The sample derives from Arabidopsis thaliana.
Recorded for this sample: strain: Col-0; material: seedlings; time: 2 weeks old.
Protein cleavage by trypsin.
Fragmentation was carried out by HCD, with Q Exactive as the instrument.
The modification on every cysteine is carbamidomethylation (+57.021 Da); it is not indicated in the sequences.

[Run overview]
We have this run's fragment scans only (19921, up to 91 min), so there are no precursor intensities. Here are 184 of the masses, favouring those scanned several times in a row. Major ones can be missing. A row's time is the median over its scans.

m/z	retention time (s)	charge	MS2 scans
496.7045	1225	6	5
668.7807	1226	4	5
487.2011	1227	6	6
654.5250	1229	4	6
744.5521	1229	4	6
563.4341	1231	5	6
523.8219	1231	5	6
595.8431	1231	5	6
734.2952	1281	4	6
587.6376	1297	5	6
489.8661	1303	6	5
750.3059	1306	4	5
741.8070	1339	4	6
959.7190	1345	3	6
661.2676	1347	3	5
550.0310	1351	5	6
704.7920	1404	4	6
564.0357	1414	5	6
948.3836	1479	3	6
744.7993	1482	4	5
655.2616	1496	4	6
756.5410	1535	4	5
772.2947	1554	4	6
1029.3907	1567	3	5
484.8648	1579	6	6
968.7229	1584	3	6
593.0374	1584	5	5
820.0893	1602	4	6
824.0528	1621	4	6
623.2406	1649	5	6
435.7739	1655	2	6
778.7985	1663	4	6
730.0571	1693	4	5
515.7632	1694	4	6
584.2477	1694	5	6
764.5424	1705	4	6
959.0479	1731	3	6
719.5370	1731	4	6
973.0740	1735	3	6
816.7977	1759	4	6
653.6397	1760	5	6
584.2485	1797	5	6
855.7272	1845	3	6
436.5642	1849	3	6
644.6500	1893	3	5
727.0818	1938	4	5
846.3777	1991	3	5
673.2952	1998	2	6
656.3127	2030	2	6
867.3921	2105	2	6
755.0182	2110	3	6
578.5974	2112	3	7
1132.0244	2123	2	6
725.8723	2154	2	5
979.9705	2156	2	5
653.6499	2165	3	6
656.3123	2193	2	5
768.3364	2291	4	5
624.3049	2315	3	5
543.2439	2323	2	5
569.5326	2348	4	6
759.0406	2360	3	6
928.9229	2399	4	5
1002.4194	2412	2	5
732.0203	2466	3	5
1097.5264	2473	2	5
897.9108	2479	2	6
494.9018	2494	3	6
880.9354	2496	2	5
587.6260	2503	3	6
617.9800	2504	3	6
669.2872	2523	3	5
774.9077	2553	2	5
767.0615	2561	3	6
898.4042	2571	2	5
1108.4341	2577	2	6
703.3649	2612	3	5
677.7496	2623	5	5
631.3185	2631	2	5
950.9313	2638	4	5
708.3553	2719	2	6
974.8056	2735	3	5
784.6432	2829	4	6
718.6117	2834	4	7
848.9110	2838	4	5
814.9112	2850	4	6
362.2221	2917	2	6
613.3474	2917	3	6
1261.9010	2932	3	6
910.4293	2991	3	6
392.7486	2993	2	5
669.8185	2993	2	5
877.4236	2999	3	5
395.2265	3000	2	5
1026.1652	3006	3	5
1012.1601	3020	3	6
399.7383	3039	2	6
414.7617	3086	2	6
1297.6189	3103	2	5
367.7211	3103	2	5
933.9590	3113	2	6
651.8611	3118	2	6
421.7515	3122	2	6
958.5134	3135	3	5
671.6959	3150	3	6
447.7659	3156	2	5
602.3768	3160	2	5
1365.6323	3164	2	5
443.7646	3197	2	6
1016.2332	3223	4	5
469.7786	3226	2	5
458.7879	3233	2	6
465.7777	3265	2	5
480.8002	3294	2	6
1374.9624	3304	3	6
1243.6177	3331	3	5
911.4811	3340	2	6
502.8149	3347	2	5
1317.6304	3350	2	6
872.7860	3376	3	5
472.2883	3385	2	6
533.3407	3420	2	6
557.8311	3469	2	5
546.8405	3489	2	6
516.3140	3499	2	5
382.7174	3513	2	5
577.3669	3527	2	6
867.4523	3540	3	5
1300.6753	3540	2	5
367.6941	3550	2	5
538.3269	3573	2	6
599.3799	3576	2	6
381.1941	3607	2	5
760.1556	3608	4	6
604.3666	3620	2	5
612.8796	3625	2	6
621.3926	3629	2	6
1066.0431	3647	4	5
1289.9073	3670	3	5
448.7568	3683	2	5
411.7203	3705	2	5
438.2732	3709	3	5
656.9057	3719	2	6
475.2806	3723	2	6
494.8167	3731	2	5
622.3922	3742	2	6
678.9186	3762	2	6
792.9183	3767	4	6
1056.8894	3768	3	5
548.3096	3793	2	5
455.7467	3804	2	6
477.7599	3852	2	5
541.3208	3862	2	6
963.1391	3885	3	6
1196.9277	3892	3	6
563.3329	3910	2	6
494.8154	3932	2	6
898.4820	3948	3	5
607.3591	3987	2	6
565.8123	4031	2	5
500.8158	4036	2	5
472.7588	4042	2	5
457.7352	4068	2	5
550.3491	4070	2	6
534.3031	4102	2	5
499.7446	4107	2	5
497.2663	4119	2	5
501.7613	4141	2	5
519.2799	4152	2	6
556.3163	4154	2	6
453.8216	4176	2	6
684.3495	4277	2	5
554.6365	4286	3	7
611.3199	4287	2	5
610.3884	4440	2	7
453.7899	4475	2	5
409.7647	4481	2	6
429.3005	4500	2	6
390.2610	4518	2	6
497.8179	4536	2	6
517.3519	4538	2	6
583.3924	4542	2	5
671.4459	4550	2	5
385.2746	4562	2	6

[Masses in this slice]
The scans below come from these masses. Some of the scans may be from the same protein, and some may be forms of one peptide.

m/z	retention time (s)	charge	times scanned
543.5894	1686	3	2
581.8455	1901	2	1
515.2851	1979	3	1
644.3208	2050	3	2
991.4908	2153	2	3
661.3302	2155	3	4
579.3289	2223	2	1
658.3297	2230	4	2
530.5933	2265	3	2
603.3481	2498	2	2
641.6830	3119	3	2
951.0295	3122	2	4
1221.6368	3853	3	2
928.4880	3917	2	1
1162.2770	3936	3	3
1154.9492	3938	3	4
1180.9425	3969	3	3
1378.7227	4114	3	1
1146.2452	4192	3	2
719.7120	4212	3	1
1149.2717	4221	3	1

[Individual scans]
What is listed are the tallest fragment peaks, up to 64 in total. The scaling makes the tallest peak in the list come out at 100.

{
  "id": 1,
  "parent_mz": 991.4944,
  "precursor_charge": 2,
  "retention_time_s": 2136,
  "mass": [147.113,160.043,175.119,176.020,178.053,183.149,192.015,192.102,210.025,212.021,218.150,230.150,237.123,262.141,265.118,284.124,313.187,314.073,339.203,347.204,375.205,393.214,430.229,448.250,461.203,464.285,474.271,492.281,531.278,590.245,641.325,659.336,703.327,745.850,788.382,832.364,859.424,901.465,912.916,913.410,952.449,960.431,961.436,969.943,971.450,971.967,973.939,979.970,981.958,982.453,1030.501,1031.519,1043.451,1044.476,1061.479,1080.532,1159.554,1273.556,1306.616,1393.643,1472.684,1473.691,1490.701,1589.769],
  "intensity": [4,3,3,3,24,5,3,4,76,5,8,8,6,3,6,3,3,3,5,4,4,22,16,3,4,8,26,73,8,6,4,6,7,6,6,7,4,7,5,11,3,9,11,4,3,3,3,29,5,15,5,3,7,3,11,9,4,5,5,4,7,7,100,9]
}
Interpreted peaks: 1490.701 [y13] | 492.281 [b4] | 474.271 [b4-H2O] | 393.214 [b3] | 430.229 [y4] | 1589.769 [y14] | 230.150 [internal TK] | 464.285 [a4] | 531.278 [y5] | 218.150 [y2] | 901.465 [y8] | 1473.691 [y13-NH3] | 1472.684 [y13-H2O] | 703.327 [internal PSFEEL] | 237.123 [a2] | 590.245 [internal PSFEE] | 265.118 [b2] | 745.850 [y13++] | 659.336 [y6] | 788.382 [y7] | 1306.616 [y11] | 1030.501 [y9] | 641.325 [y6-H2O] | 1159.554 [y10] | 147.113 [y1] | 461.203 [internal PSFE] | 1393.643 [y12] | 375.205 [b3-H2O] | 284.124 [internal PDA]
First choice: YTKVPSFEELEQTPDAK
Confidence: 99%
Source protein: Phosphoserine aminotransferase 1, chloroplastic (PSAT1, Q96255)

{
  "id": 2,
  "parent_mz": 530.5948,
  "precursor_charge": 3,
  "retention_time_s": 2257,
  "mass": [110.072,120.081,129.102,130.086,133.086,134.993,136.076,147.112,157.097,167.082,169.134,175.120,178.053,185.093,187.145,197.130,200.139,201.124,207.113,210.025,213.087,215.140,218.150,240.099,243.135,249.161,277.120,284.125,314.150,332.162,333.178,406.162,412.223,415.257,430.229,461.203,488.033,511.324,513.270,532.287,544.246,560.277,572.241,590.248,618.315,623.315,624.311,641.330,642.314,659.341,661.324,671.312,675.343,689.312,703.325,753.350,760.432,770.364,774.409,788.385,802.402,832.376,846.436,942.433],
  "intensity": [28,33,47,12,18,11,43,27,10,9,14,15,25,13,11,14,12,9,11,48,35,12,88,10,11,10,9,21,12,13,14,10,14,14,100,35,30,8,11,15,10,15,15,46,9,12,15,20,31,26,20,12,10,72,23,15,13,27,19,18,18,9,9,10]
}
Against scan 1, the neutral mass is about 392.21 Da lighter. Shared peaks include that scan's y1, y2, y4, y6 and y7.
Interpreted peaks: 430.229 [y4] | 218.150 [y2] | 689.312 [b6] | 129.102 [y1-H2O] | 590.248 [internal PSFEE] | 461.203 [internal PSFE] | 213.087 [internal PD] | 120.081 [F immonium] | 642.314 [y6-NH3] | 770.364 [y7-H2O] | 147.112 [y1] | 659.341 [y6] | 284.125 [internal PDA] | 661.324 [a6] | 641.330 [y6-H2O] | 774.409 [a7] | 788.385 [y7] | 802.402 [b7] | 560.277 [b5] | 412.223 [y4-H2O] | 169.134 [a2] | 197.130 [b2] | 333.178 [y3] | 185.093 [internal PS] | 332.162 [internal PSF] | 314.150 [internal PSF-H2O] | 215.140 [internal EL-CO] | 671.312 [b6-H2O] | 200.139 [y2-H2O] | 130.086 [y1-NH3] | 243.135 [internal EL] | 513.270 [y5-H2O] | 406.162 [internal FEE] | 157.097 [internal PS-CO] | 201.124 [y2-NH3] | 277.120 [internal FE] | 167.082 [internal PS-H2O]
First choice: VPSFEELEQTPDAK
Confidence: 99%
Source protein: Phosphoserine aminotransferase 1, chloroplastic (PSAT1, Q96255)

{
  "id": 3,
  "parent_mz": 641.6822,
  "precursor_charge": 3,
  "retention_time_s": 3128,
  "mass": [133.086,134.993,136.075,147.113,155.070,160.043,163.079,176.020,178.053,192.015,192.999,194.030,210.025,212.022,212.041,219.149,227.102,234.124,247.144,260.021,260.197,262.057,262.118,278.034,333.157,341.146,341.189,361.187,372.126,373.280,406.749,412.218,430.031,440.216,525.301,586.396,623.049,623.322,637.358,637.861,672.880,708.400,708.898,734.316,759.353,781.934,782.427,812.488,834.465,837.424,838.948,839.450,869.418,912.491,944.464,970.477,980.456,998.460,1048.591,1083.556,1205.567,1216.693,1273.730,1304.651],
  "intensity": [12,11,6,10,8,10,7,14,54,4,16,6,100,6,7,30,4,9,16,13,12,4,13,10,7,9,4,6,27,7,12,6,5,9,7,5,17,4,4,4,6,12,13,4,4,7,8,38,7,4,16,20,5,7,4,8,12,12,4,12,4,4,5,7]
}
Interpreted peaks: no assignments
First choice: unknown

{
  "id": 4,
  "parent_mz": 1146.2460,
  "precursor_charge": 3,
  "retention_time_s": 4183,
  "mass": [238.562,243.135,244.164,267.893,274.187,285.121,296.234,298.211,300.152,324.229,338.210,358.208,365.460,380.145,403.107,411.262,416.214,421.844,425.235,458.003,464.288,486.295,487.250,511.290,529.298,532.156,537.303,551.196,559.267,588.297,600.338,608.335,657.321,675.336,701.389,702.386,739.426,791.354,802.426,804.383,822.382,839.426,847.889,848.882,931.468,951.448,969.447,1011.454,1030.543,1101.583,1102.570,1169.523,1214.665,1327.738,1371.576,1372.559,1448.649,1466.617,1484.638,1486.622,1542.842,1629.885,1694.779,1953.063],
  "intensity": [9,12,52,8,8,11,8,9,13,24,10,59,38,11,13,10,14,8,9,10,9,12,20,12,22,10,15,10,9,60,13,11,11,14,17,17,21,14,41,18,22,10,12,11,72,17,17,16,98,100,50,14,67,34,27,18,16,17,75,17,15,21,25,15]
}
Interpreted peaks: 1101.583 [y10] | 1030.543 [y9] | 1484.638 [b13] | 931.468 [y8] | 1214.665 [y11] | 588.297 [y5] | 358.208 [y3] | 244.164 [y2] | 802.426 [y7] | 1327.738 [y12] | 1371.576 [b12] | 1694.779 [b15] | 324.229 [internal IPI] | 822.382 [b7] | 1629.885 [y16] | 487.250 [y4] | 804.383 [b7-H2O] | 1466.617 [b13-H2O] | 969.447 [b8] | 701.389 [y6] | 951.448 [b8-H2O] | 1542.842 [y15] | 1953.063 [y19] | 675.336 [b6-H2O] | 403.107 [internal N[+0.9840]GDD] | 243.135 [b2] | 380.145 [internal SYE] | 338.210 [b3-H2O] | 411.262 [internal PIIS] | 425.235 [b4-H2O] | 298.211 [internal ALL]
First choice: ELLSSYEFN[+0.9840]GDDIPIISGSALLAVETLTENPK
Confidence: 90%
Source protein: Elongation factor Tu, chloroplastic (TUFA, P17745)

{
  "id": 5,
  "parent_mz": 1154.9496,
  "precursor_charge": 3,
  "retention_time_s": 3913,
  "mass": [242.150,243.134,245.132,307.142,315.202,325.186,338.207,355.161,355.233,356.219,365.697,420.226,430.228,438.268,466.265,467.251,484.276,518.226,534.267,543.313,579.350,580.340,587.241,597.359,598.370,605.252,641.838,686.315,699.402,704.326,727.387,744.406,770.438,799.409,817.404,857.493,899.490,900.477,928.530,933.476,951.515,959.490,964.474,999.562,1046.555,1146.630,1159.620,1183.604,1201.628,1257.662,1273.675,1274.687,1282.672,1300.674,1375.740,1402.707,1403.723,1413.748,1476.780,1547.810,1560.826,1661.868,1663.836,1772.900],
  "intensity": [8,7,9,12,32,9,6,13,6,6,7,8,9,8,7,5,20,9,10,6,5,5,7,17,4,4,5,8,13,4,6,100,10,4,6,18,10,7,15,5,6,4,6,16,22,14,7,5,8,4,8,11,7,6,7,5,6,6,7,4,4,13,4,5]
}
Interpreted peaks: 744.406 [y6] | 484.276 [b4] | 857.493 [y7] | 597.359 [b5] | 999.562 [y9] | 928.530 [y8] | 1146.630 [y10] | 355.161 [internal PQE] | 1661.868 [y16] | 307.142 [y2] | 1274.687 [y11] | 534.267 [y4] | 325.186 [internal PLN] | 518.226 [internal PQEY] | 438.268 [internal LPLN] | 242.150 [b2] | 420.226 [y3] | 243.134 [internal LE] | 466.265 [b4-H2O] | 1476.780 [y13] | 1282.672 [b11-H2O] | 1375.740 [y12] | 1300.674 [b11] | 355.233 [b3] | 951.515 [b8] | 727.387 [y6-NH3] | 338.207 [b3-NH3] | 356.219 [internal LLE] | 1413.748 [b12] | 467.251 [b4-NH3] | 1772.900 [y17-NH3] | 1183.604 [b10-H2O] | 579.350 [b5-H2O] | 580.340 [b5-NH3] | 1560.826 [b13] | 1547.810 [y14] | 704.326 [internal PQEYSV] | 605.252 [internal PQEYS] | 1257.662 [y11-NH3]
First choice: QLLEIPQEYSVLFLQGGATTQFAALPLNLCK
Confidence: 99%
Source protein: Phosphoserine aminotransferase 1, chloroplastic (PSAT1, Q96255)

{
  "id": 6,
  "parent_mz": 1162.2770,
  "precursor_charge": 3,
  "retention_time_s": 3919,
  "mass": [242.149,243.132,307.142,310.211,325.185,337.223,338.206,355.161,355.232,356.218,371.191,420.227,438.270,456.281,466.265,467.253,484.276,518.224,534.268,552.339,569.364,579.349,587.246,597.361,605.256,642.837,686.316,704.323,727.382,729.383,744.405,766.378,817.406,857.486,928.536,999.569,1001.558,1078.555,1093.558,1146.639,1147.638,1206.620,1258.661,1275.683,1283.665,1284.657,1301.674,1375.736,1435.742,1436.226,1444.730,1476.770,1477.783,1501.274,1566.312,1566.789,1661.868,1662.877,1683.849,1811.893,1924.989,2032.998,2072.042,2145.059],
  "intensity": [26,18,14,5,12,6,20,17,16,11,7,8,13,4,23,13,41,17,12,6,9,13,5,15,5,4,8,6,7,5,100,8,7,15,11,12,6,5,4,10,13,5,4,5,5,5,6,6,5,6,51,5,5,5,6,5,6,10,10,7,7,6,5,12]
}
Interpreted peaks: no assignments
First choice: no peptide assigned

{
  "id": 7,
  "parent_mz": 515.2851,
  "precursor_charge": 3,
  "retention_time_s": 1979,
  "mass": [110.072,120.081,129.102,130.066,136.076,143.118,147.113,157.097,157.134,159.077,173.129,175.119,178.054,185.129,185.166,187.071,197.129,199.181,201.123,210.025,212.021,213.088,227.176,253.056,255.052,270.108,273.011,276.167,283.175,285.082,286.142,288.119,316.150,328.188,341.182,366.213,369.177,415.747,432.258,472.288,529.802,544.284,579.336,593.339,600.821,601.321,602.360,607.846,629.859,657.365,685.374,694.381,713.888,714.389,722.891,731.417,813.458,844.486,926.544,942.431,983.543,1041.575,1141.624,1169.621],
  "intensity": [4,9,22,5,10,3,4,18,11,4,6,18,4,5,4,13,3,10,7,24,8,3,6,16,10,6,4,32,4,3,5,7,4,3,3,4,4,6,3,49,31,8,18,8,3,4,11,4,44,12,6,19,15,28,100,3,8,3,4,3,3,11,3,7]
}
Interpreted peaks: 722.891 [y13++] | 472.288 [y8++] | 629.859 [y11++] | 276.167 [y2] | 529.802 [y9++] | 714.389 [y6-NH3] | 129.102 [a2] | 694.381 [y12++] | 579.336 [y10++] | 157.097 [b2] | 175.119 [y1] | 713.888 [y13-H2O++] | 187.071 [internal GE] | 657.365 [y5-NH3] | 1041.575 [y9-NH3] | 544.284 [y4-NH3] | 813.458 [y7-NH3] | 288.119 [internal GET] | 201.123 [internal TV] | 173.129 [internal TV-CO] | 685.374 [b13++] | 270.108 [internal GET-H2O] | 415.747 [y7++] | 286.142 [b3] | 369.177 [b4-H2O] | 159.077 [internal GE-CO] | 366.213 [y6++] | 316.150 [internal TVD] | 926.544 [y8-NH3] | 983.543 [b10] | 731.417 [y6] | 328.188 [internal VDL]
First choice: VGETVDLVGLRETR
Confidence: 99%
Source protein: Elongation factor Tu, chloroplastic (TUFA, P17745)

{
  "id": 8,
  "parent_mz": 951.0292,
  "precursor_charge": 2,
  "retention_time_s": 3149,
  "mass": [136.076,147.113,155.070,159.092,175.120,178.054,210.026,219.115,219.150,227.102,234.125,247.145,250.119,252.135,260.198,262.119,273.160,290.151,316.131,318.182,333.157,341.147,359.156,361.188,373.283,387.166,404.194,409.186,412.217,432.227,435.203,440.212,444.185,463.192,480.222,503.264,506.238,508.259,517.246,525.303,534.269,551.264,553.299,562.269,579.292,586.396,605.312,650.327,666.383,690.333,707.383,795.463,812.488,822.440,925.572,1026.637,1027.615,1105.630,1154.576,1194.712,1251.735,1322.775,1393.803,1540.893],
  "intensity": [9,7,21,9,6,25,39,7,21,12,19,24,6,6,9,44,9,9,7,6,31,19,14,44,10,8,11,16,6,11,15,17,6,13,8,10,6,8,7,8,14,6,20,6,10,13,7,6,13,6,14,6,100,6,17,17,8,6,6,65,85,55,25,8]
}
Interpreted peaks: 812.488 [y7] | 1251.735 [y12] | 1194.712 [y11] | 1322.775 [y13] | 262.119 [internal FN] | 361.188 [b3] | 333.157 [internal NFA] | 1393.803 [y14] | 247.145 [b2] | 219.150 [a2] | 553.299 [internal PENVL] | 234.125 [internal FN-CO] | 341.147 [internal PEN] | 1026.637 [y9] | 925.572 [y8] | 409.186 [internal FNF] | 586.396 [y5] | 666.383 [internal PENVLL] | 227.102 [internal PE] | 404.194 [internal NFAA] | 579.292 [b5] | 373.283 [y3] | 260.198 [y2] | 290.151 [internal FAA] | 480.222 [internal FNFA] | 508.259 [b4] | 1540.893 [y15] | 219.115 [internal FA] | 147.113 [y1] | 795.463 [y7-NH3] | 562.269 [b5-NH3] | 650.327 [b6] | 690.333 [b7-NH3]
First choice: VFNFAAGPATLPENVLLK
Confidence: 99%
Source protein: Phosphoserine aminotransferase 1, chloroplastic (PSAT1, Q96255)

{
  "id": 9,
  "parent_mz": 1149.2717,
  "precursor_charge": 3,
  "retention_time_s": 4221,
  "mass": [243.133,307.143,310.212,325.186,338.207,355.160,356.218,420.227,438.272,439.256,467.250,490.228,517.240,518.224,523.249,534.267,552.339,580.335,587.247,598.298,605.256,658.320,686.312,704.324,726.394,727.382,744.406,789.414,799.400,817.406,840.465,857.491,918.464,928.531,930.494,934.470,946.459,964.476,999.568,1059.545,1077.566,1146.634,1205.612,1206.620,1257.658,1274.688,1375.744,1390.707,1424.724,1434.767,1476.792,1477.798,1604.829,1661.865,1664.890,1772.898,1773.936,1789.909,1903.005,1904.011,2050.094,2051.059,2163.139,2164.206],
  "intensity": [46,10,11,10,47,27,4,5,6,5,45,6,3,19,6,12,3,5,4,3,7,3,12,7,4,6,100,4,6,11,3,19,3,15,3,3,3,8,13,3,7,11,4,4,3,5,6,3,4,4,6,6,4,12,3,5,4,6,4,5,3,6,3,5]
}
Against scan 5, this peptide measures about 17.03 Da lighter. Recurring here: scan 5's y7, y8, y9, y10, y11, y12, y13 and y16. Shifted by that mass: that scan's b3 to 338.207, b4 to 467.250, b5 to 580.335, b8 to 934.470.
Interpreted peaks: 744.406 [y6] | 338.207 [b3] | 243.133 [internal LE] | 467.250 [b4] | 355.160 [internal PQE] | 857.491 [y7] | 518.224 [internal PQEY] | 928.531 [y8] | 999.568 [y9] | 1661.865 [y16] | 534.267 [y4] | 1146.634 [y10] | 310.212 [a3] | 307.143 [y2] | 325.186 [internal PLN] | 704.324 [internal PQEYSV] | 605.256 [internal PQEYS] | 727.382 [y6-NH3] | 1789.909 [y17] | 438.272 [internal LPLN] | 1375.744 [y12] | 1477.798 [y13 13C] | 1476.792 [y13] | 1904.011 [y18 13C] | 420.227 [y3] | 1772.898 [y17-NH3] | 439.256 [a4] | 580.335 [b5] | 1274.688 [y11] | 1424.724 [y26-H2O++] | 356.218 [internal LLE] | 1604.829 [y15] | 1903.005 [y18] | 2163.139 [y20] | 2050.094 [y19] | 934.470 [b8] | 1257.658 [y11-NH3] | 840.465 [y7-NH3] | 598.298 [internal PLNLC] | 552.339 [a5] | 517.240 [y4-NH3]
First choice: [-17.0265]-QLLEIPQEYSVLFLQGGATTQFAALPLNLCK
Confidence: 99%
Source protein: Phosphoserine aminotransferase 1, chloroplastic (PSAT1, Q96255)

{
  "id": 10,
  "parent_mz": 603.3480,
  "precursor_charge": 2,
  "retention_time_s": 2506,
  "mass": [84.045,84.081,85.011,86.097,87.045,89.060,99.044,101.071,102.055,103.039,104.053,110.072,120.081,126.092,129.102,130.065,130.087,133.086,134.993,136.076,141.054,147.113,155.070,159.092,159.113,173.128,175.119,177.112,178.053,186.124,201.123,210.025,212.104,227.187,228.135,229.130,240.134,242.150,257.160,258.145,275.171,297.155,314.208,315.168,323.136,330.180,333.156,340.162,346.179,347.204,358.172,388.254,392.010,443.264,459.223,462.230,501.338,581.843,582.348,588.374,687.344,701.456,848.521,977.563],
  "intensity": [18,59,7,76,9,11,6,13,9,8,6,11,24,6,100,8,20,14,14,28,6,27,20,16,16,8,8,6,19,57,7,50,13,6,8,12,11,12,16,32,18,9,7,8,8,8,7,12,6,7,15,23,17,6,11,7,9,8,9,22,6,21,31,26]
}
Interpreted peaks: 129.102 [y1-H2O] | 86.097 [L/I immonium] | 84.081 [K-NH3 immonium] | 258.145 [y2-NH3] | 848.521 [y7] | 147.113 [y1] | 977.563 [y8] | 120.081 [F immonium] | 388.254 [y3] | 588.374 [y5] | 701.456 [y6] | 130.087 [y1-NH3] | 275.171 [y2] | 84.045 [E-H2O immonium] | 257.160 [y2-H2O] | 358.172 [b3] | 212.104 [b2-NH3] | 101.071 [Q immonium] | 229.130 [b2] | 340.162 [b3-H2O] | 102.055 [E immonium] | 501.338 [y4] | 330.180 [a3] | 314.208 [internal LSI] | 687.344 [b6-H2O]
First choice: [+43.0058]-GKEFLSIIQK
Confidence: 85%
Source protein: Phosphoserine aminotransferase 1, chloroplastic (PSAT1, Q96255) (or a close relative)

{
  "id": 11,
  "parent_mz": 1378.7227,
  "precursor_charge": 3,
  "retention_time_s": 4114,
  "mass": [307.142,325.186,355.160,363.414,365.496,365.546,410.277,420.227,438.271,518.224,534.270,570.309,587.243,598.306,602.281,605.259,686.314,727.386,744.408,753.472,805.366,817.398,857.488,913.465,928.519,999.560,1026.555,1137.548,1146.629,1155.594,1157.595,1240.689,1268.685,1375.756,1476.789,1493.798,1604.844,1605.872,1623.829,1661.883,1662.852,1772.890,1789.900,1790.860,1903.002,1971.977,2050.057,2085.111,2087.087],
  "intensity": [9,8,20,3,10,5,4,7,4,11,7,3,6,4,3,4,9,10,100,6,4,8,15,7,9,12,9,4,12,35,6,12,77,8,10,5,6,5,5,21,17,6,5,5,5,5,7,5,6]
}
Against scan 5, this peptide measures about 671.32 Da heavier. Shared peaks include scan 5's y6, y7, y8, y9, y10, y12, y13 and y16. Shifted by that mass: scan 5's b2 to 913.465 (b8 here), b3 to 1026.555 (b9 here), b4 to 1155.594 (b10 here), b5 to 1268.685 (b11 here), b11 to 1971.977 (b17 here).
Interpreted peaks: 744.408 [y6] | 1268.685 [b11] | 1155.594 [b10] | 1661.883 [y16] | 355.160 [internal PQE] | 857.488 [y7] | 1146.629 [y10] | 999.560 [y9] | 1240.689 [a11] | 518.224 [internal PQEY] | 727.386 [y6-NH3] | 1476.789 [y13] | 307.142 [y2] | 928.519 [y8] | 1026.555 [b9] | 1375.756 [y12] | 325.186 [internal PLN] | 534.270 [y4] | 913.465 [b8] | 2050.057 [y19] | 420.227 [y3] | 1604.844 [y15] | 1772.890 [y17-NH3] | 1971.977 [b17] | 1493.798 [b13] | 2085.111 [b18] | 1903.002 [y18] | 1789.900 [y17] | 605.259 [internal PQEYS] | 438.271 [internal LPLN]
First choice: AESDLRQLLEIPQEYSVLFLQGGATTQFAALPLNLCK
Confidence: 99%
Source protein: Phosphoserine aminotransferase 1, chloroplastic (PSAT1, Q96255)

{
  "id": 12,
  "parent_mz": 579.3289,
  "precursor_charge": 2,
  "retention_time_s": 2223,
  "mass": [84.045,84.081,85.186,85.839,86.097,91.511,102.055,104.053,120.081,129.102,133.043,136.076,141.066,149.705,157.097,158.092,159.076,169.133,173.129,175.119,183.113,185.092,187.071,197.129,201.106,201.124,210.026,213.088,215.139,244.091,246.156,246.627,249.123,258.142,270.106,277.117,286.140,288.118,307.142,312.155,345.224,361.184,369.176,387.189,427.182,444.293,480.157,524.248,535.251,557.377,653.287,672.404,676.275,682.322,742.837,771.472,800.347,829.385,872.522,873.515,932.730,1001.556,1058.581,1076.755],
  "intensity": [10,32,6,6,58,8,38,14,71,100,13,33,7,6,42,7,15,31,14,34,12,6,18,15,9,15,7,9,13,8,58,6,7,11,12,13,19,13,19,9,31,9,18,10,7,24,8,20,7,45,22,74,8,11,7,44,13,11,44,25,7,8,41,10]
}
Compared with scan 7, this peptide measures about 386.19 Da lighter. The peaks in common include scan 7's b2, b3 and y1. Moved by the same mass: that scan's y6 to 345.224 (y3 here).
Interpreted peaks: 129.102 [a2] | 672.404 [y6] | 86.097 [L/I immonium] | 557.377 [y5] | 872.522 [y8] | 771.472 [y7] | 157.097 [b2] | 1058.581 [y10] | 102.055 [E immonium] | 175.119 [y1] | 345.224 [y3] | 444.293 [y4] | 286.140 [b3] | 187.071 [internal GE] | 369.176 [b4-H2O] | 159.076 [internal GE-CO] | 201.124 [internal TV] | 173.129 [internal TV-CO] | 288.118 [internal GET] | 270.106 [internal GET-H2O] | 183.113 [internal TV-H2O] | 258.142 [a3] | 84.045 [E-H2O immonium] | 387.189 [b4] | 1001.556 [y9] | 158.092 [y1-NH3]
First choice: VGETVDLVGLR
Confidence: 99%
Source protein: Elongation factor Tu, chloroplastic (TUFA, P17745)

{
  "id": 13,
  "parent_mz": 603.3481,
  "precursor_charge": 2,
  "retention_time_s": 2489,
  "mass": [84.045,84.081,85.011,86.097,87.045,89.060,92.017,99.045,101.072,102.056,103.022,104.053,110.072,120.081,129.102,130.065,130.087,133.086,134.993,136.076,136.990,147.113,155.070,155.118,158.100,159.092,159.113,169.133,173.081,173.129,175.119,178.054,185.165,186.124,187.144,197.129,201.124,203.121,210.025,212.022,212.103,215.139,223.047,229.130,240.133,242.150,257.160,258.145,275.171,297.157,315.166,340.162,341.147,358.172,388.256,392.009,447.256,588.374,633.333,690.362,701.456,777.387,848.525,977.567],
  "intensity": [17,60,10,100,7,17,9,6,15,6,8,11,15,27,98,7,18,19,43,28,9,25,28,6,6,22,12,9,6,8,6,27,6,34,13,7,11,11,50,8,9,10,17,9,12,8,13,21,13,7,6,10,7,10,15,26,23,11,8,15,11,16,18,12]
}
The same precursor as scan 10 and at about the same time. The peaks in common include that scan's b3, y1, y2, y3, y5, y6, y7 and y8.
Interpreted peaks: 86.097 [L/I immonium] | 129.102 [y1-H2O] | 84.081 [K-NH3 immonium] | 120.081 [F immonium] | 147.113 [y1] | 258.145 [y2-NH3] | 848.525 [y7] | 130.087 [y1-NH3] | 84.045 [E-H2O immonium] | 101.072 [Q immonium] | 388.256 [y3] | 257.160 [y2-H2O] | 275.171 [y2] | 977.567 [y8] | 701.456 [y6] | 588.374 [y5] | 358.172 [b3] | 340.162 [b3-H2O] | 212.103 [b2-NH3] | 229.130 [b2] | 341.147 [b3-NH3] | 102.056 [E immonium]
First choice: [+43.0058]-GKEFLSIIQK
Confidence: 85%
Source protein: Phosphoserine aminotransferase 1, chloroplastic (PSAT1, Q96255) (or a close relative)

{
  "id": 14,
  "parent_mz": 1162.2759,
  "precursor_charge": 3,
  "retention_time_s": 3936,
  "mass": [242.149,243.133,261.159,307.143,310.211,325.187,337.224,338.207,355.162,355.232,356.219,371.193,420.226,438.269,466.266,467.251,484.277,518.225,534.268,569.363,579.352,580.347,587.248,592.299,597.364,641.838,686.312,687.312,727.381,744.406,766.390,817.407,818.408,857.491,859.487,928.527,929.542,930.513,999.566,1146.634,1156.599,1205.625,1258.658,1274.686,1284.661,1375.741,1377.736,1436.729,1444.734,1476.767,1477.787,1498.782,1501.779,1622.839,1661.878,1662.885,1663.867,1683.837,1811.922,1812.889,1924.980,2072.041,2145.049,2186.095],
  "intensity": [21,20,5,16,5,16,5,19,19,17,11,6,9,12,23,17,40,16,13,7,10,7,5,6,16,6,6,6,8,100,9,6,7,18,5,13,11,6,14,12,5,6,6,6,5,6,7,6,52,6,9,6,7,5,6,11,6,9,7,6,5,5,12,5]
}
Interpreted peaks: no assignments
First choice: no confident match

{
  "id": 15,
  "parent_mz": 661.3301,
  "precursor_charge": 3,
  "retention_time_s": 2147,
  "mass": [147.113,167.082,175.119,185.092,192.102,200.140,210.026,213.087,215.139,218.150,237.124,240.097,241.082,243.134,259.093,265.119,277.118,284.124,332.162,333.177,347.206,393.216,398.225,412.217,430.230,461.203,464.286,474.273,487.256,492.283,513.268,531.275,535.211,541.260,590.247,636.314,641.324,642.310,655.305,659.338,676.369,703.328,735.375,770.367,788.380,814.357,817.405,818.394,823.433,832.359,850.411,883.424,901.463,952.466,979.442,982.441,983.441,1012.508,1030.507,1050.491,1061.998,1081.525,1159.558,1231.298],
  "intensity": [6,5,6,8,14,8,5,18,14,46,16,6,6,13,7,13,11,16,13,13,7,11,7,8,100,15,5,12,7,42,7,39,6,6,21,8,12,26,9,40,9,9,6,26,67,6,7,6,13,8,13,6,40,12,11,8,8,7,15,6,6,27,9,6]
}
The same neutral mass as scan 1, in a different charge state and at about the same time. Recurring here: scan 1's y2, y4, y5, y6, y7, y8, y9 and y10.
Interpreted peaks: 430.230 [y4] | 788.380 [y7] | 218.150 [y2] | 492.283 [b4] | 901.463 [y8] | 659.338 [y6] | 531.275 [y5] | 1081.525 [b9] | 642.310 [y6-NH3] | 770.367 [y7-H2O] | 590.247 [internal PSFEE] | 213.087 [internal PD] | 237.124 [a2] | 284.124 [internal PDA] | 461.203 [internal PSFE] | 1030.507 [y9] | 215.139 [internal EL-CO] | 333.177 [y3] | 823.433 [b7] | 332.162 [internal PSF] | 243.134 [internal EL] | 265.119 [b2] | 474.273 [b4-H2O] | 641.324 [y6-H2O] | 277.118 [internal FE] | 393.216 [b3] | 1159.558 [y10] | 703.328 [internal PSFEEL] | 676.369 [b6] | 185.092 [internal PS] | 200.140 [y2-H2O] | 412.217 [b7++] | 1012.508 [y9-H2O] | 259.093 [internal EE] | 513.268 [y5-H2O] | 541.260 [b9++] | 147.113 [y1] | 241.082 [internal EE-H2O] | 167.082 [internal PS-H2O] | 464.286 [a4]
First choice: YTKVPSFEELEQTPDAK
Confidence: 99%
Source protein: Phosphoserine aminotransferase 1, chloroplastic (PSAT1, Q96255)

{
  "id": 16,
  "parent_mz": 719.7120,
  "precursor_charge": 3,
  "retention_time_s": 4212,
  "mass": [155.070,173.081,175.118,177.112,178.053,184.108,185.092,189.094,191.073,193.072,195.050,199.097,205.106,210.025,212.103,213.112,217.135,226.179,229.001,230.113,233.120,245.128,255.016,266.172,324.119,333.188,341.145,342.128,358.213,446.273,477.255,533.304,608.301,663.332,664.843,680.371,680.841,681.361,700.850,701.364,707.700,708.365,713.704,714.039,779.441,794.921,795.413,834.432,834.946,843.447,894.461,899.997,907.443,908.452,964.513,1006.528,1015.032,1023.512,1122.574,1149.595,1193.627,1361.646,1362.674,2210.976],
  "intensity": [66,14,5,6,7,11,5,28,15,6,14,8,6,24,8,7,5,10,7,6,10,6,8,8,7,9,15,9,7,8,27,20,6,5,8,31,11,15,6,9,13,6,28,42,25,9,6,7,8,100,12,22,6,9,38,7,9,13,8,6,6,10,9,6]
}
Interpreted peaks: no assignments
First choice: no reliable match

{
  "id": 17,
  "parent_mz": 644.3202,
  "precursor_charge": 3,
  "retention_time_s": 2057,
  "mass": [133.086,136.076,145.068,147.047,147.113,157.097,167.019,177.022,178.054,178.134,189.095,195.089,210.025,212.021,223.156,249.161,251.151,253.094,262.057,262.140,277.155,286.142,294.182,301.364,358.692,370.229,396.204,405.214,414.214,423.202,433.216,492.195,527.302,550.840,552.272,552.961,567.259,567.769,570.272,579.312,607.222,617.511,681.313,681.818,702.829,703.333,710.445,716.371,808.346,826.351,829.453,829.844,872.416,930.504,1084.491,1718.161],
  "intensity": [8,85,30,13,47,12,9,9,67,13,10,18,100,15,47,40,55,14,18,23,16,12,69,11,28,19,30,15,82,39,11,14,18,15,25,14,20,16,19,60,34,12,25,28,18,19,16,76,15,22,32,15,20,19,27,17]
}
Interpreted peaks: 136.076 [Y immonium] | 414.214 [b3] | 716.371 [y6] | 294.182 [y2] | 579.312 [y5] | 251.151 [internal LH] | 147.113 [y1] | 223.156 [internal LH-CO] | 249.161 [a2] | 423.202 [internal HGVE] | 829.453 [y7] | 396.204 [b3-H2O] | 358.692 [y6++] | 1084.491 [b9-H2O] | 552.272 [y14+++] | 872.416 [b7] | 930.504 [y8] | 703.333 [y12++ 13C] | 195.089 [internal HG] | 527.302 [b4] | 702.829 [y12++] | 277.155 [b2] | 405.214 [y3-H2O] | 157.097 [internal GV] | 286.142 [internal GVE]
First choice: YLHICANETIHGVEFK
Confidence: 99%
Source protein: Phosphoserine aminotransferase 1, chloroplastic (PSAT1, Q96255) (or a close relative)

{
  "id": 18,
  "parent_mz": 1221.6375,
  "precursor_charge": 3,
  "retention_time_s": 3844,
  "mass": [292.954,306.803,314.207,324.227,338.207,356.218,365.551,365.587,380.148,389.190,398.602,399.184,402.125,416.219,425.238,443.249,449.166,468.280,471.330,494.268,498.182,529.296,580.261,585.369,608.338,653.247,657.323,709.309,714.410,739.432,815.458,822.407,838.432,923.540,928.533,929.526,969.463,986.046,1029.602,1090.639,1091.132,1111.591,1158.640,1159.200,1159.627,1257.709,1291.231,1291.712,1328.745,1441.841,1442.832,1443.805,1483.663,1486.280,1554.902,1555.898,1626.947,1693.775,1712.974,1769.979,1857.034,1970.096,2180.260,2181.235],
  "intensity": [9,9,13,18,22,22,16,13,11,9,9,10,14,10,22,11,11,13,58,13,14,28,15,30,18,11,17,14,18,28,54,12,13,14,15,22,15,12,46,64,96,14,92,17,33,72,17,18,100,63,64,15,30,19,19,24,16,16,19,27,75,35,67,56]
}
Interpreted peaks: 1328.745 [y12] | 1091.132 [y21++ 13C] | 1158.640 [y10] | 1857.034 [y18] | 1257.709 [y11] | 2180.260 [y21] | 1090.639 [y21++] | 1442.832 [y13 13C] | 1441.841 [y13] | 471.330 [y4] | 815.458 [y7] | 1029.602 [y9] | 1970.096 [y19] | 1483.663 [b13] | 585.369 [y5] | 1769.979 [y17] | 1555.898 [y14 13C] | 425.238 [b4-H2O] | 356.218 [b3] | 338.207 [b3-H2O] | 1712.974 [y16] | 1554.902 [y14] | 714.410 [y6] | 324.227 [internal IPI] | 1693.775 [b15] | 969.463 [b8] | 928.533 [y8] | 402.125 [internal NGDD] | 468.280 [internal PIISG] | 314.207 [internal LLS] | 443.249 [b4] | 380.148 [internal SYE]
First choice: ELLSSYEFNGDDIPIISGSALLAVETLTENPKVK
Confidence: 99%
Source protein: Elongation factor Tu, chloroplastic (TUFA, P17745)

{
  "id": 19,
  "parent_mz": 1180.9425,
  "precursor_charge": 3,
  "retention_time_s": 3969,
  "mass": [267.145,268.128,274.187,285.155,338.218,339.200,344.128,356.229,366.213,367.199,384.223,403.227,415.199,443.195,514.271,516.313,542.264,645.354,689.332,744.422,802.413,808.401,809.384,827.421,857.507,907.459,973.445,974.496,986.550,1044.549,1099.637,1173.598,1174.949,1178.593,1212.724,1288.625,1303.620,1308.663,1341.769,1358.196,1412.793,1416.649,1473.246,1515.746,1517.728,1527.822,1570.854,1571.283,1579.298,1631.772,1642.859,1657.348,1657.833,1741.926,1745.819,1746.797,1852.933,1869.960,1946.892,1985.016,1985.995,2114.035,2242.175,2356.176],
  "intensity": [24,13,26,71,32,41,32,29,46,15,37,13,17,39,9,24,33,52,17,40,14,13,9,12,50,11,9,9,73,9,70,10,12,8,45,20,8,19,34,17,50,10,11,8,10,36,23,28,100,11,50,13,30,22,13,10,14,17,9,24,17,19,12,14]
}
Interpreted peaks: 1579.298 [y27++] | 986.550 [y8] | 285.155 [b3] | 1099.637 [y9] | 645.354 [y5] | 1642.859 [y14] | 857.507 [y7] | 1412.793 [y12] | 366.213 [b4-H2O] | 1212.724 [y10] | 744.422 [y6] | 443.195 [internal VPDM] | 384.223 [b4] | 1527.822 [y13] | 1341.769 [y11] | 542.264 [internal PDMVV] | 344.128 [internal PDM] | 356.229 [a4] | 274.187 [y2] | 267.145 [b3-H2O] | 516.313 [y4] | 1985.016 [y17] | 1741.926 [y15] | 1308.663 [y22++] | 2114.035 [y18] | 1869.960 [y16] | 1358.196 [y23++] | 689.332 [internal PDMVVF] | 367.199 [b4-NH3] | 1852.933 [y16-NH3] | 2356.176 [y20] | 268.128 [b3-NH3] | 1657.348 [y29++] | 403.227 [y3] | 808.401 [b8-H2O] | 827.421 [b15-H2O++] | 1174.949 [precursor-H2O+++] | 2242.175 [y19] | 1473.246 [y25++] | 907.459 [b9-H2O] | 809.384 [b8-NH3] | 1178.593 [y20++]
First choice: QVGVPDMVVFLNKEDQVDDAELLELVELEVR
Confidence: 99%
Source protein: Elongation factor Tu, chloroplastic (TUFA, P17745)

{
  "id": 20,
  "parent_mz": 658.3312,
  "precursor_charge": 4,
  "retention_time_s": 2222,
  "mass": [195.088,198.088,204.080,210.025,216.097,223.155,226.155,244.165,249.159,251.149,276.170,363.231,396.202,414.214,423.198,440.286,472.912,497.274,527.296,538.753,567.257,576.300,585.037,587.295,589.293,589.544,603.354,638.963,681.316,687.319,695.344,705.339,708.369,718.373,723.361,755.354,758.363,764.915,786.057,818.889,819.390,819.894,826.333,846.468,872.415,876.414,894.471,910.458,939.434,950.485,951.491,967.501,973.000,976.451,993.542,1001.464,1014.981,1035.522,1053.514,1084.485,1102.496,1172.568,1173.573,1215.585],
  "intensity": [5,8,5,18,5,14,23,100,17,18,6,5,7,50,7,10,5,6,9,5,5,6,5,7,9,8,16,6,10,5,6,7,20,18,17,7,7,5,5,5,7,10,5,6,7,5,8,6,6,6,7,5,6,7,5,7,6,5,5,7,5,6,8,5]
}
Relative to scan 17, this peptide measures about 699.36 Da heavier. Shared peaks include that scan's b3, b4 and b7. Moved by the same mass, divided by the ion's charge: that scan's y1 to 846.468 (y7 here), y2 to 993.542 (y8 here), y6++ to 708.369 (y12++ here).
Interpreted peaks: 244.165 [y2] | 414.214 [b3] | 226.155 [y2-H2O] | 708.369 [y12++] | 718.373 [y6] | 251.149 [internal LH] | 249.159 [a2] | 603.354 [y5] | 223.155 [internal LH-CO] | 819.894 [b14++ 13C] | 440.286 [y4] | 527.296 [b4] | 589.293 [y20++++] | 589.544 [y20++++ 13C] | 819.390 [b14++] | 423.198 [internal HGVE] | 396.202 [b3-H2O] | 1084.485 [b9-H2O] | 872.415 [b7] | 758.363 [b6] | 705.339 [b12++] | 1001.464 [b8] | 846.468 [y7] | 497.274 [y8++] | 276.170 [internal FK] | 195.088 [internal HG] | 764.915 [y13++] | 687.319 [b5] | 993.542 [y8] | 1215.585 [b10] | 1102.496 [b9]
First choice: YLHICANETIHGVEFKDYPVPK
Confidence: 99%
Source protein: Phosphoserine aminotransferase 1, chloroplastic (PSAT1, Q96255)

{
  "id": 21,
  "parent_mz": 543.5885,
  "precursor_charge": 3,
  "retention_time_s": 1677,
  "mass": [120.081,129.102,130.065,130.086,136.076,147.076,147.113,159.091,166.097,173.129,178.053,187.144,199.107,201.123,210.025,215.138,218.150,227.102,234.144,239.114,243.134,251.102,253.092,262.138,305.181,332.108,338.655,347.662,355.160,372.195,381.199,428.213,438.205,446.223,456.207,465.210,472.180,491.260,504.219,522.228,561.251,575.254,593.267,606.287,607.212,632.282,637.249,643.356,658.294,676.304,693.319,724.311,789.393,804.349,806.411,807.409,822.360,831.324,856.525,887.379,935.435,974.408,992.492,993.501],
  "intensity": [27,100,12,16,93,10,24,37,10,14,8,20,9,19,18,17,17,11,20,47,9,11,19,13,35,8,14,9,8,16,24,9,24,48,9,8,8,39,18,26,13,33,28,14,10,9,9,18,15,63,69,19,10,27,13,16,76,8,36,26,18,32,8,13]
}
Interpreted peaks: 129.102 [y1-H2O] | 822.360 [y7] | 693.319 [y6] | 676.304 [b7-H2O] | 239.114 [b2] | 491.260 [y4] | 159.091 [W immonium] | 305.181 [y3] | 575.254 [b6-H2O] | 593.267 [b6] | 804.349 [y7-H2O] | 522.228 [b5] | 147.113 [y1] | 187.144 [internal TL-CO] | 201.123 [y2-NH3] | 504.219 [b5-H2O] | 215.138 [internal TL] | 218.150 [y2] | 130.086 [y1-NH3] | 606.287 [y5] | 338.655 [b7-H2O++] | 227.102 [internal PE] | 789.393 [b8-H2O] | 456.207 [internal PEGAT] | 347.662 [b7++] | 199.107 [internal TP] | 243.134 [internal LE] | 465.210 [b4] | 332.108 [internal ESD] | 355.160 [internal PEGA]
First choice: HTPEGATLESDWSAK
Confidence: 99%
Source protein: Transketolase-1, chloroplastic (TKL-1, Q8RWV0)
Another precursor seems to contribute: ISYYDPDSK (2+, m/z 544.25): 234.144 [y2] | 446.223 [y4] | 561.251 [y5] | 724.311 [y6] | 887.379 [y7] | 974.408 [y8]

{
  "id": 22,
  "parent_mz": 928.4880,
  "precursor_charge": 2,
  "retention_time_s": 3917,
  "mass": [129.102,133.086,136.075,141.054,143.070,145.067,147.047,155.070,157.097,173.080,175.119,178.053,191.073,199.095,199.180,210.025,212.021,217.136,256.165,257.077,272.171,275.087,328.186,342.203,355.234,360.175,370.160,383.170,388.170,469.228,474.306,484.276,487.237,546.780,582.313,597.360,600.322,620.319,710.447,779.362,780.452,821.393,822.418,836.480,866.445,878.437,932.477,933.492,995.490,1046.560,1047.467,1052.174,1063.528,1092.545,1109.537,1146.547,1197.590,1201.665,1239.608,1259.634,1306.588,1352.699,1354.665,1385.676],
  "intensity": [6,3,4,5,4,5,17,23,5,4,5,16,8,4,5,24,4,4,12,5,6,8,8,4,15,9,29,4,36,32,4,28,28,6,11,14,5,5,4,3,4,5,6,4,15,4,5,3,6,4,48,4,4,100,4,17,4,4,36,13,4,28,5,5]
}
Interpreted peaks: 1047.467 [y9] | 484.276 [b4] | 1146.547 [y10] | 355.234 [b3] | 597.360 [b5] | 1259.634 [y11] | 256.165 [b2] | 328.186 [internal VVE] | 129.102 [a1] | 175.119 [y1] | 157.097 [b1] | 710.447 [b6] | 342.203 [internal VEL]
First choice: [+43.0058]-IVVELIVPVACEQGMR
Confidence: 90%
Source protein: Elongation factor Tu, chloroplastic (TUFA, P17745)

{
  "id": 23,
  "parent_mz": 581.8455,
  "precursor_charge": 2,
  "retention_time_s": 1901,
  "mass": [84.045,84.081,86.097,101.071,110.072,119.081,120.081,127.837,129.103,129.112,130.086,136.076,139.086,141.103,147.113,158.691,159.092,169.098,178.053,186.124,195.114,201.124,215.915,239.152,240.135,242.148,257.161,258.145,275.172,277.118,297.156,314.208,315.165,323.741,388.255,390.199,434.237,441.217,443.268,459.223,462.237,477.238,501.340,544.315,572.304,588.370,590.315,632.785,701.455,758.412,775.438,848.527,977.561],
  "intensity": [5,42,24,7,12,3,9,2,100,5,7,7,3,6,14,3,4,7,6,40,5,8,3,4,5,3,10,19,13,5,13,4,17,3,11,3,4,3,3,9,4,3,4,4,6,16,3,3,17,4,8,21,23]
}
Relative to scan 10, the neutral mass is about 43.00 Da lighter. Shared peaks include scan 10's y1, y2, y3, y4, y5, y6, y7 and y8. Shifted by that mass: scan 10's b2 to 186.124, b3 to 315.165.
Interpreted peaks: 129.103 [y1-H2O] | 84.081 [K-NH3 immonium] | 186.124 [b2] | 86.097 [L/I immonium] | 977.561 [y8] | 848.527 [y7] | 258.145 [y2-NH3] | 315.165 [b3] | 701.455 [y6] | 588.370 [y5] | 147.113 [y1] | 297.156 [b3-H2O] | 275.172 [y2] | 388.255 [y3] | 257.161 [y2-H2O] | 120.081 [F immonium] | 775.438 [b7] | 201.124 [internal LS] | 169.098 [b2-NH3] | 101.071 [Q immonium] | 130.086 [y1-NH3] | 84.045 [E-H2O immonium] | 277.118 [internal EF] | 314.208 [internal LSI] | 462.237 [b4] | 501.340 [y4] | 758.412 [b7-NH3] | 434.237 [a4] | 242.148 [internal IQ]
First choice: GKEFLSIIQK
Confidence: 99%
Source protein: Phosphoserine aminotransferase 1, chloroplastic (PSAT1, Q96255) (or a close relative)

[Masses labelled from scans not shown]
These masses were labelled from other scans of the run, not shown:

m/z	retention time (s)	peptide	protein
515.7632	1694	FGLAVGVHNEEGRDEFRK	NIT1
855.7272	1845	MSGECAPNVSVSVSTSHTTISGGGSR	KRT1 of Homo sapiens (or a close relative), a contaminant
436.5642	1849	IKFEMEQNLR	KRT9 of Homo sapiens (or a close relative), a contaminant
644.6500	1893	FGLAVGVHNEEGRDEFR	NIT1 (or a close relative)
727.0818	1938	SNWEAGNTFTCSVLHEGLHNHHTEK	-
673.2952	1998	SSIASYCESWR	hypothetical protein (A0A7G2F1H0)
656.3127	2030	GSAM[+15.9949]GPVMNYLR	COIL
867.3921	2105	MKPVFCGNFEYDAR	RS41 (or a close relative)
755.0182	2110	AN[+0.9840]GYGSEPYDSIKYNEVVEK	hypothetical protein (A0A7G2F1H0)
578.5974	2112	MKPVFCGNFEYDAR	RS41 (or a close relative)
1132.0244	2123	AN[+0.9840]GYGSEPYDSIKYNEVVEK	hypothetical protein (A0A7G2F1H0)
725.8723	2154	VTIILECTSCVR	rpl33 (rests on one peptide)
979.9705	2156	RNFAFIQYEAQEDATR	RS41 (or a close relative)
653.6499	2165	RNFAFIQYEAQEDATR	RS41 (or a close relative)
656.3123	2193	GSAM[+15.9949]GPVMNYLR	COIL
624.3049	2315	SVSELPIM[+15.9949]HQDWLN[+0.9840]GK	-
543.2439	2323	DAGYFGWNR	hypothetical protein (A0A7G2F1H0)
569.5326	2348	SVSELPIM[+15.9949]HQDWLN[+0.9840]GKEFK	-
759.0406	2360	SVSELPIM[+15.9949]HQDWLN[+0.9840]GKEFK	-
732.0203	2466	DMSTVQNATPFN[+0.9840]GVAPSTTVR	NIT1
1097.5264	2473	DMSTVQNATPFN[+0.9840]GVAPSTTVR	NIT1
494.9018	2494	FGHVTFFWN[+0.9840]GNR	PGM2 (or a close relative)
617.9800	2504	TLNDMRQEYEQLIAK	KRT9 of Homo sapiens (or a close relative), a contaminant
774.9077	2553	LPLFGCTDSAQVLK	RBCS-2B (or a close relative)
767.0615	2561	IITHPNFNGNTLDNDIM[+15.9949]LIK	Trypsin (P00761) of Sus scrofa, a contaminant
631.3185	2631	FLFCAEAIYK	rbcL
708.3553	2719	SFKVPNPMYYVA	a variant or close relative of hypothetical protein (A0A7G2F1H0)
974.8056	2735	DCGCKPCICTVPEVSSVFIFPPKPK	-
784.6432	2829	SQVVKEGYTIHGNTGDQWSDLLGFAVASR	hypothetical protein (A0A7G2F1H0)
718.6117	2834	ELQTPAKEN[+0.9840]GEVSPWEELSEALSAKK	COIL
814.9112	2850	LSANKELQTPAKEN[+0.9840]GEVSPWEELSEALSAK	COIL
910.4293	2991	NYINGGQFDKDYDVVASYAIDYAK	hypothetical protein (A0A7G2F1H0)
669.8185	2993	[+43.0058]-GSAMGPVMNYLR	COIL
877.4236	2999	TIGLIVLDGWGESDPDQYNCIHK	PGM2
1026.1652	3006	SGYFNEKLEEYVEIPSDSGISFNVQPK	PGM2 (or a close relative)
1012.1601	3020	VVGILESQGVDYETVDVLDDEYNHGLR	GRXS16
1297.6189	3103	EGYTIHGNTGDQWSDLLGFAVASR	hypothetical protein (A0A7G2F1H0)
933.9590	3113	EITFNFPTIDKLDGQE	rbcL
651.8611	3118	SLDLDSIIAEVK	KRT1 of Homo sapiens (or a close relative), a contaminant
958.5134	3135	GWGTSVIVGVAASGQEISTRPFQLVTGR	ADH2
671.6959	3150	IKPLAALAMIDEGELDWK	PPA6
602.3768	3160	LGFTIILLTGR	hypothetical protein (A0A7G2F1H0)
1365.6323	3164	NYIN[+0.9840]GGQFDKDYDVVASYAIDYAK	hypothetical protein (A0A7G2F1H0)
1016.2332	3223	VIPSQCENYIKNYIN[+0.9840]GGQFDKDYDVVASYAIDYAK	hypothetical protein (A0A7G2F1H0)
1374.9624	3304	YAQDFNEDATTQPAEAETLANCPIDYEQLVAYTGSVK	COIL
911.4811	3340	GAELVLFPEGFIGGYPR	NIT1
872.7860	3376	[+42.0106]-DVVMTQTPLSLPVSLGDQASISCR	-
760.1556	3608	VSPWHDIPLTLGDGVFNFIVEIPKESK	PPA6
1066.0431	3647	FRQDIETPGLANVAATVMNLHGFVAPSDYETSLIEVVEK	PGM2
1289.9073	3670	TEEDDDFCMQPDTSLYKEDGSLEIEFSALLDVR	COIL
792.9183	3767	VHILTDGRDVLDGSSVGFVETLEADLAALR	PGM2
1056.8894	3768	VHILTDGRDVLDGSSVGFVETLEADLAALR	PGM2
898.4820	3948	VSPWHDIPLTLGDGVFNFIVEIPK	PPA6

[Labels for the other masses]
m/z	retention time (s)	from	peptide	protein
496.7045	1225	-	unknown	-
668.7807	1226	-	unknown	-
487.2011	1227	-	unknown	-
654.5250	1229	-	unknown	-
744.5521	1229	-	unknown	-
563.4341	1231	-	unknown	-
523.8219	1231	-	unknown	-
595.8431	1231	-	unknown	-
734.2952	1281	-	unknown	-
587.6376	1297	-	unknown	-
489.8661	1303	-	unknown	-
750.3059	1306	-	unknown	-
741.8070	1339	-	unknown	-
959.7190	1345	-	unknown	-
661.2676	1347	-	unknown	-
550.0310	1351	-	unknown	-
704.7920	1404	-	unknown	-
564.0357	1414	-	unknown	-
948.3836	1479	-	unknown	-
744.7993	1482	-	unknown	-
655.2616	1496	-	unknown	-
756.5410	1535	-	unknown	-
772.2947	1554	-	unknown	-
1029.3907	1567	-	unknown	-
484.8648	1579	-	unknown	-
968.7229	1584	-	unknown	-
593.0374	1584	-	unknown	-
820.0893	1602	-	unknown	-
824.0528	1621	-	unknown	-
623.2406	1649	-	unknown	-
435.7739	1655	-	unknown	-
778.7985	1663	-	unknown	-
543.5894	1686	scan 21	HTPEGATLESDWSAK	TKL-1
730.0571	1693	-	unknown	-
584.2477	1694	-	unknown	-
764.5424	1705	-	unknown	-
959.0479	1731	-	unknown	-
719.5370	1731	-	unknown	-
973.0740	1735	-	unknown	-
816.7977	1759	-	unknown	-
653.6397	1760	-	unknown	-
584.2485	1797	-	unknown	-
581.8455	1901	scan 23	GKEFLSIIQK	PSAT1 (or a close relative)
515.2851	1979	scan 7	VGETVDLVGLRETR	TUFA
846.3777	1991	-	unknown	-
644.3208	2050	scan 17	YLHICANETIHGVEFK	PSAT1 (or a close relative)
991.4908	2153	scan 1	YTKVPSFEELEQTPDAK	PSAT1
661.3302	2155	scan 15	YTKVPSFEELEQTPDAK	PSAT1
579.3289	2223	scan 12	VGETVDLVGLR	TUFA
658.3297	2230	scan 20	YLHICANETIHGVEFKDYPVPK	PSAT1
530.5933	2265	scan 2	VPSFEELEQTPDAK	PSAT1
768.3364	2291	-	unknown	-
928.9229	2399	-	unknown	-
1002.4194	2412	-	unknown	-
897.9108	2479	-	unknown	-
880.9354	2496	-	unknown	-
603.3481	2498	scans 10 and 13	[+43.0058]-GKEFLSIIQK	PSAT1 (or a close relative)
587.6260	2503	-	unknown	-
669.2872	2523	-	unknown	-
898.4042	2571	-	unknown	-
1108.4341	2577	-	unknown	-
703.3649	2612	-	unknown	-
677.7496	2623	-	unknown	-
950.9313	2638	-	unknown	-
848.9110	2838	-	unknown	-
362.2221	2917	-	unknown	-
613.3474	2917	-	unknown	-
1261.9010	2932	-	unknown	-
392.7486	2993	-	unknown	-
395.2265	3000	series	probably a PEG-type polymer or detergent, in a series 44.026 Da apart in neutral mass	-
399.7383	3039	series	probably a PEG-type polymer or detergent, in a series 44.026 Da apart in neutral mass	-
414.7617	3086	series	probably a PEG-type polymer or detergent, in a series 44.026 Da apart in neutral mass	-
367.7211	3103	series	probably a PEG-type polymer or detergent, in a series 44.026 Da apart in neutral mass	-
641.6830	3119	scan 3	unknown	-
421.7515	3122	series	probably a PEG-type polymer or detergent, in a series 44.026 Da apart in neutral mass	-
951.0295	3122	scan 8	VFNFAAGPATLPENVLLK	PSAT1
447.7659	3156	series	probably a PEG-type polymer or detergent, in a series 44.026 Da apart in neutral mass	-
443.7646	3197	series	probably a PEG-type polymer or detergent, in a series 44.026 Da apart in neutral mass	-
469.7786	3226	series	probably a PEG-type polymer or detergent, in a series 44.026 Da apart in neutral mass	-
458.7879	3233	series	probably a PEG-type polymer or detergent, in a series 44.026 Da apart in neutral mass	-
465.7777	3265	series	probably a PEG-type polymer or detergent, in a series 44.026 Da apart in neutral mass	-
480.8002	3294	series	probably a PEG-type polymer or detergent, in a series 44.026 Da apart in neutral mass	-
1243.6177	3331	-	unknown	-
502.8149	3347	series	probably a PEG-type polymer or detergent, in a series 44.026 Da apart in neutral mass	-
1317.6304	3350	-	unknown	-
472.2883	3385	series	probably a PEG-type polymer or detergent, in a series 44.026 Da apart in neutral mass	-
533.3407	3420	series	probably a PEG-type polymer or detergent, in a series 44.026 Da apart in neutral mass	-
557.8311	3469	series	probably a PEG-type polymer or detergent, in a series 44.026 Da apart in neutral mass	-
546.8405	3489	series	probably a PEG-type polymer or detergent, in a series 44.026 Da apart in neutral mass	-
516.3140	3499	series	probably a PEG-type polymer or detergent, in a series 44.026 Da apart in neutral mass	-
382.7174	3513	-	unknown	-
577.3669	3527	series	probably a PEG-type polymer or detergent, in a series 44.026 Da apart in neutral mass	-
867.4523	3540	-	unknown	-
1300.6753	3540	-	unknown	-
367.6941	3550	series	probably a PEG-type polymer or detergent, in a series 44.026 Da apart in neutral mass	-
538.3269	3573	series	probably a PEG-type polymer or detergent, in a series 44.026 Da apart in neutral mass	-
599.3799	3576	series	probably a PEG-type polymer or detergent, in a series 44.026 Da apart in neutral mass	-
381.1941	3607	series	probably a PEG-type polymer or detergent, in a series 44.026 Da apart in neutral mass	-
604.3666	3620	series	probably a PEG-type polymer or detergent, in a series 44.026 Da apart in neutral mass	-
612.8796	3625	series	probably a PEG-type polymer or detergent, in a series 44.026 Da apart in neutral mass	-
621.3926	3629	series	probably a PEG-type polymer or detergent, in a series 44.026 Da apart in neutral mass	-
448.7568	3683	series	probably a PEG-type polymer or detergent, in a series 44.026 Da apart in neutral mass	-
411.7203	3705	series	probably a PEG-type polymer or detergent, in a series 44.026 Da apart in neutral mass	-
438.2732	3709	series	probably a PEG-type polymer or detergent, in a series 44.026 Da apart in neutral mass	-
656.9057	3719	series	probably a PEG-type polymer or detergent, in a series 44.026 Da apart in neutral mass	-
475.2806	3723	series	probably a PEG-type polymer or detergent, in a series 44.026 Da apart in neutral mass	-
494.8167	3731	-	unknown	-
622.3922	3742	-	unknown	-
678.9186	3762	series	probably a PEG-type polymer or detergent, in a series 44.026 Da apart in neutral mass	-
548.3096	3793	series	probably a PEG-type polymer or detergent, in a series 44.026 Da apart in neutral mass	-
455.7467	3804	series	probably a PEG-type polymer or detergent, in a series 44.026 Da apart in neutral mass	-
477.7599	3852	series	probably a PEG-type polymer or detergent, in a series 44.026 Da apart in neutral mass	-
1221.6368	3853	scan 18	ELLSSYEFNGDDIPIISGSALLAVETLTENPKVK	TUFA
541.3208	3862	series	probably a PEG-type polymer or detergent, in a series 44.026 Da apart in neutral mass	-
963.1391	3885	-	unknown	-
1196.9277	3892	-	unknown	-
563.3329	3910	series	probably a PEG-type polymer or detergent, in a series 44.026 Da apart in neutral mass	-
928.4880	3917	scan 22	[+43.0058]-IVVELIVPVACEQGMR	TUFA
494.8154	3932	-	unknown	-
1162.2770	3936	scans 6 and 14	unknown	-
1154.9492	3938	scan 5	QLLEIPQEYSVLFLQGGATTQFAALPLNLCK	PSAT1
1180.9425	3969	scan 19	QVGVPDMVVFLNKEDQVDDAELLELVELEVR	TUFA
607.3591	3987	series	probably a PEG-type polymer or detergent, in a series 44.026 Da apart in neutral mass	-
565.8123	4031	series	probably a PEG-type polymer or detergent, in a series 44.026 Da apart in neutral mass	-
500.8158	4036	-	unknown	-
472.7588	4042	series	probably a PEG-type polymer or detergent, in a series 44.026 Da apart in neutral mass	-
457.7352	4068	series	probably a PEG-type polymer or detergent, in a series 44.026 Da apart in neutral mass	-
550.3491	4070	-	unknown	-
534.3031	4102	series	probably a PEG-type polymer or detergent, in a series 44.026 Da apart in neutral mass	-
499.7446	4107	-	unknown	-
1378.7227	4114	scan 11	AESDLRQLLEIPQEYSVLFLQGGATTQFAALPLNLCK	PSAT1
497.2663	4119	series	probably a PEG-type polymer or detergent, in a series 44.026 Da apart in neutral mass	-
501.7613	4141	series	probably a PEG-type polymer or detergent, in a series 44.026 Da apart in neutral mass	-
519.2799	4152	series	probably a PEG-type polymer or detergent, in a series 44.026 Da apart in neutral mass	-
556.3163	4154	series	probably a PEG-type polymer or detergent, in a series 44.026 Da apart in neutral mass	-
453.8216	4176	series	probably a PEG-type polymer or detergent, in a series 44.026 Da apart in neutral mass	-
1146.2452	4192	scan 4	ELLSSYEFN[+0.9840]GDDIPIISGSALLAVETLTENPK	TUFA
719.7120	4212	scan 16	unknown	-
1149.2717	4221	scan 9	[-17.0265]-QLLEIPQEYSVLFLQGGATTQFAALPLNLCK	PSAT1
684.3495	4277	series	probably a PEG-type polymer or detergent, in a series 44.026 Da apart in neutral mass	-
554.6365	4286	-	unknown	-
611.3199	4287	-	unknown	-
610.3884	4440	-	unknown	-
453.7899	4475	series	probably a PEG-type polymer or detergent, in a series 44.026 Da apart in neutral mass	-
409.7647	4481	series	probably a PEG-type polymer or detergent, in a series 44.026 Da apart in neutral mass	-
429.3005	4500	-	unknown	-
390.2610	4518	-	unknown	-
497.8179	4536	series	probably a PEG-type polymer or detergent, in a series 44.026 Da apart in neutral mass	-
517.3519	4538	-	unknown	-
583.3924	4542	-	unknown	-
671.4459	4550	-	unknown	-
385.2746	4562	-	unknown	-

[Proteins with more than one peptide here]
- Scans 1, 2, 5, 8, 9, 10, 11, 13, 15, 17, 20 and 23: 8 peptides of Phosphoserine aminotransferase 1, chloroplastic (PSAT1, Q96255). These scans cover residues 73-90, 112-158 and 196-234 of its 430 residues. 2 of the peptides could also come from a close relative.
- Scans 4, 7, 12, 18, 19 and 22: 6 peptides of Elongation factor Tu, chloroplastic (TUFA, P17745). These scans cover residues 192-256, 316-329 and 441-456 of its 476 residues.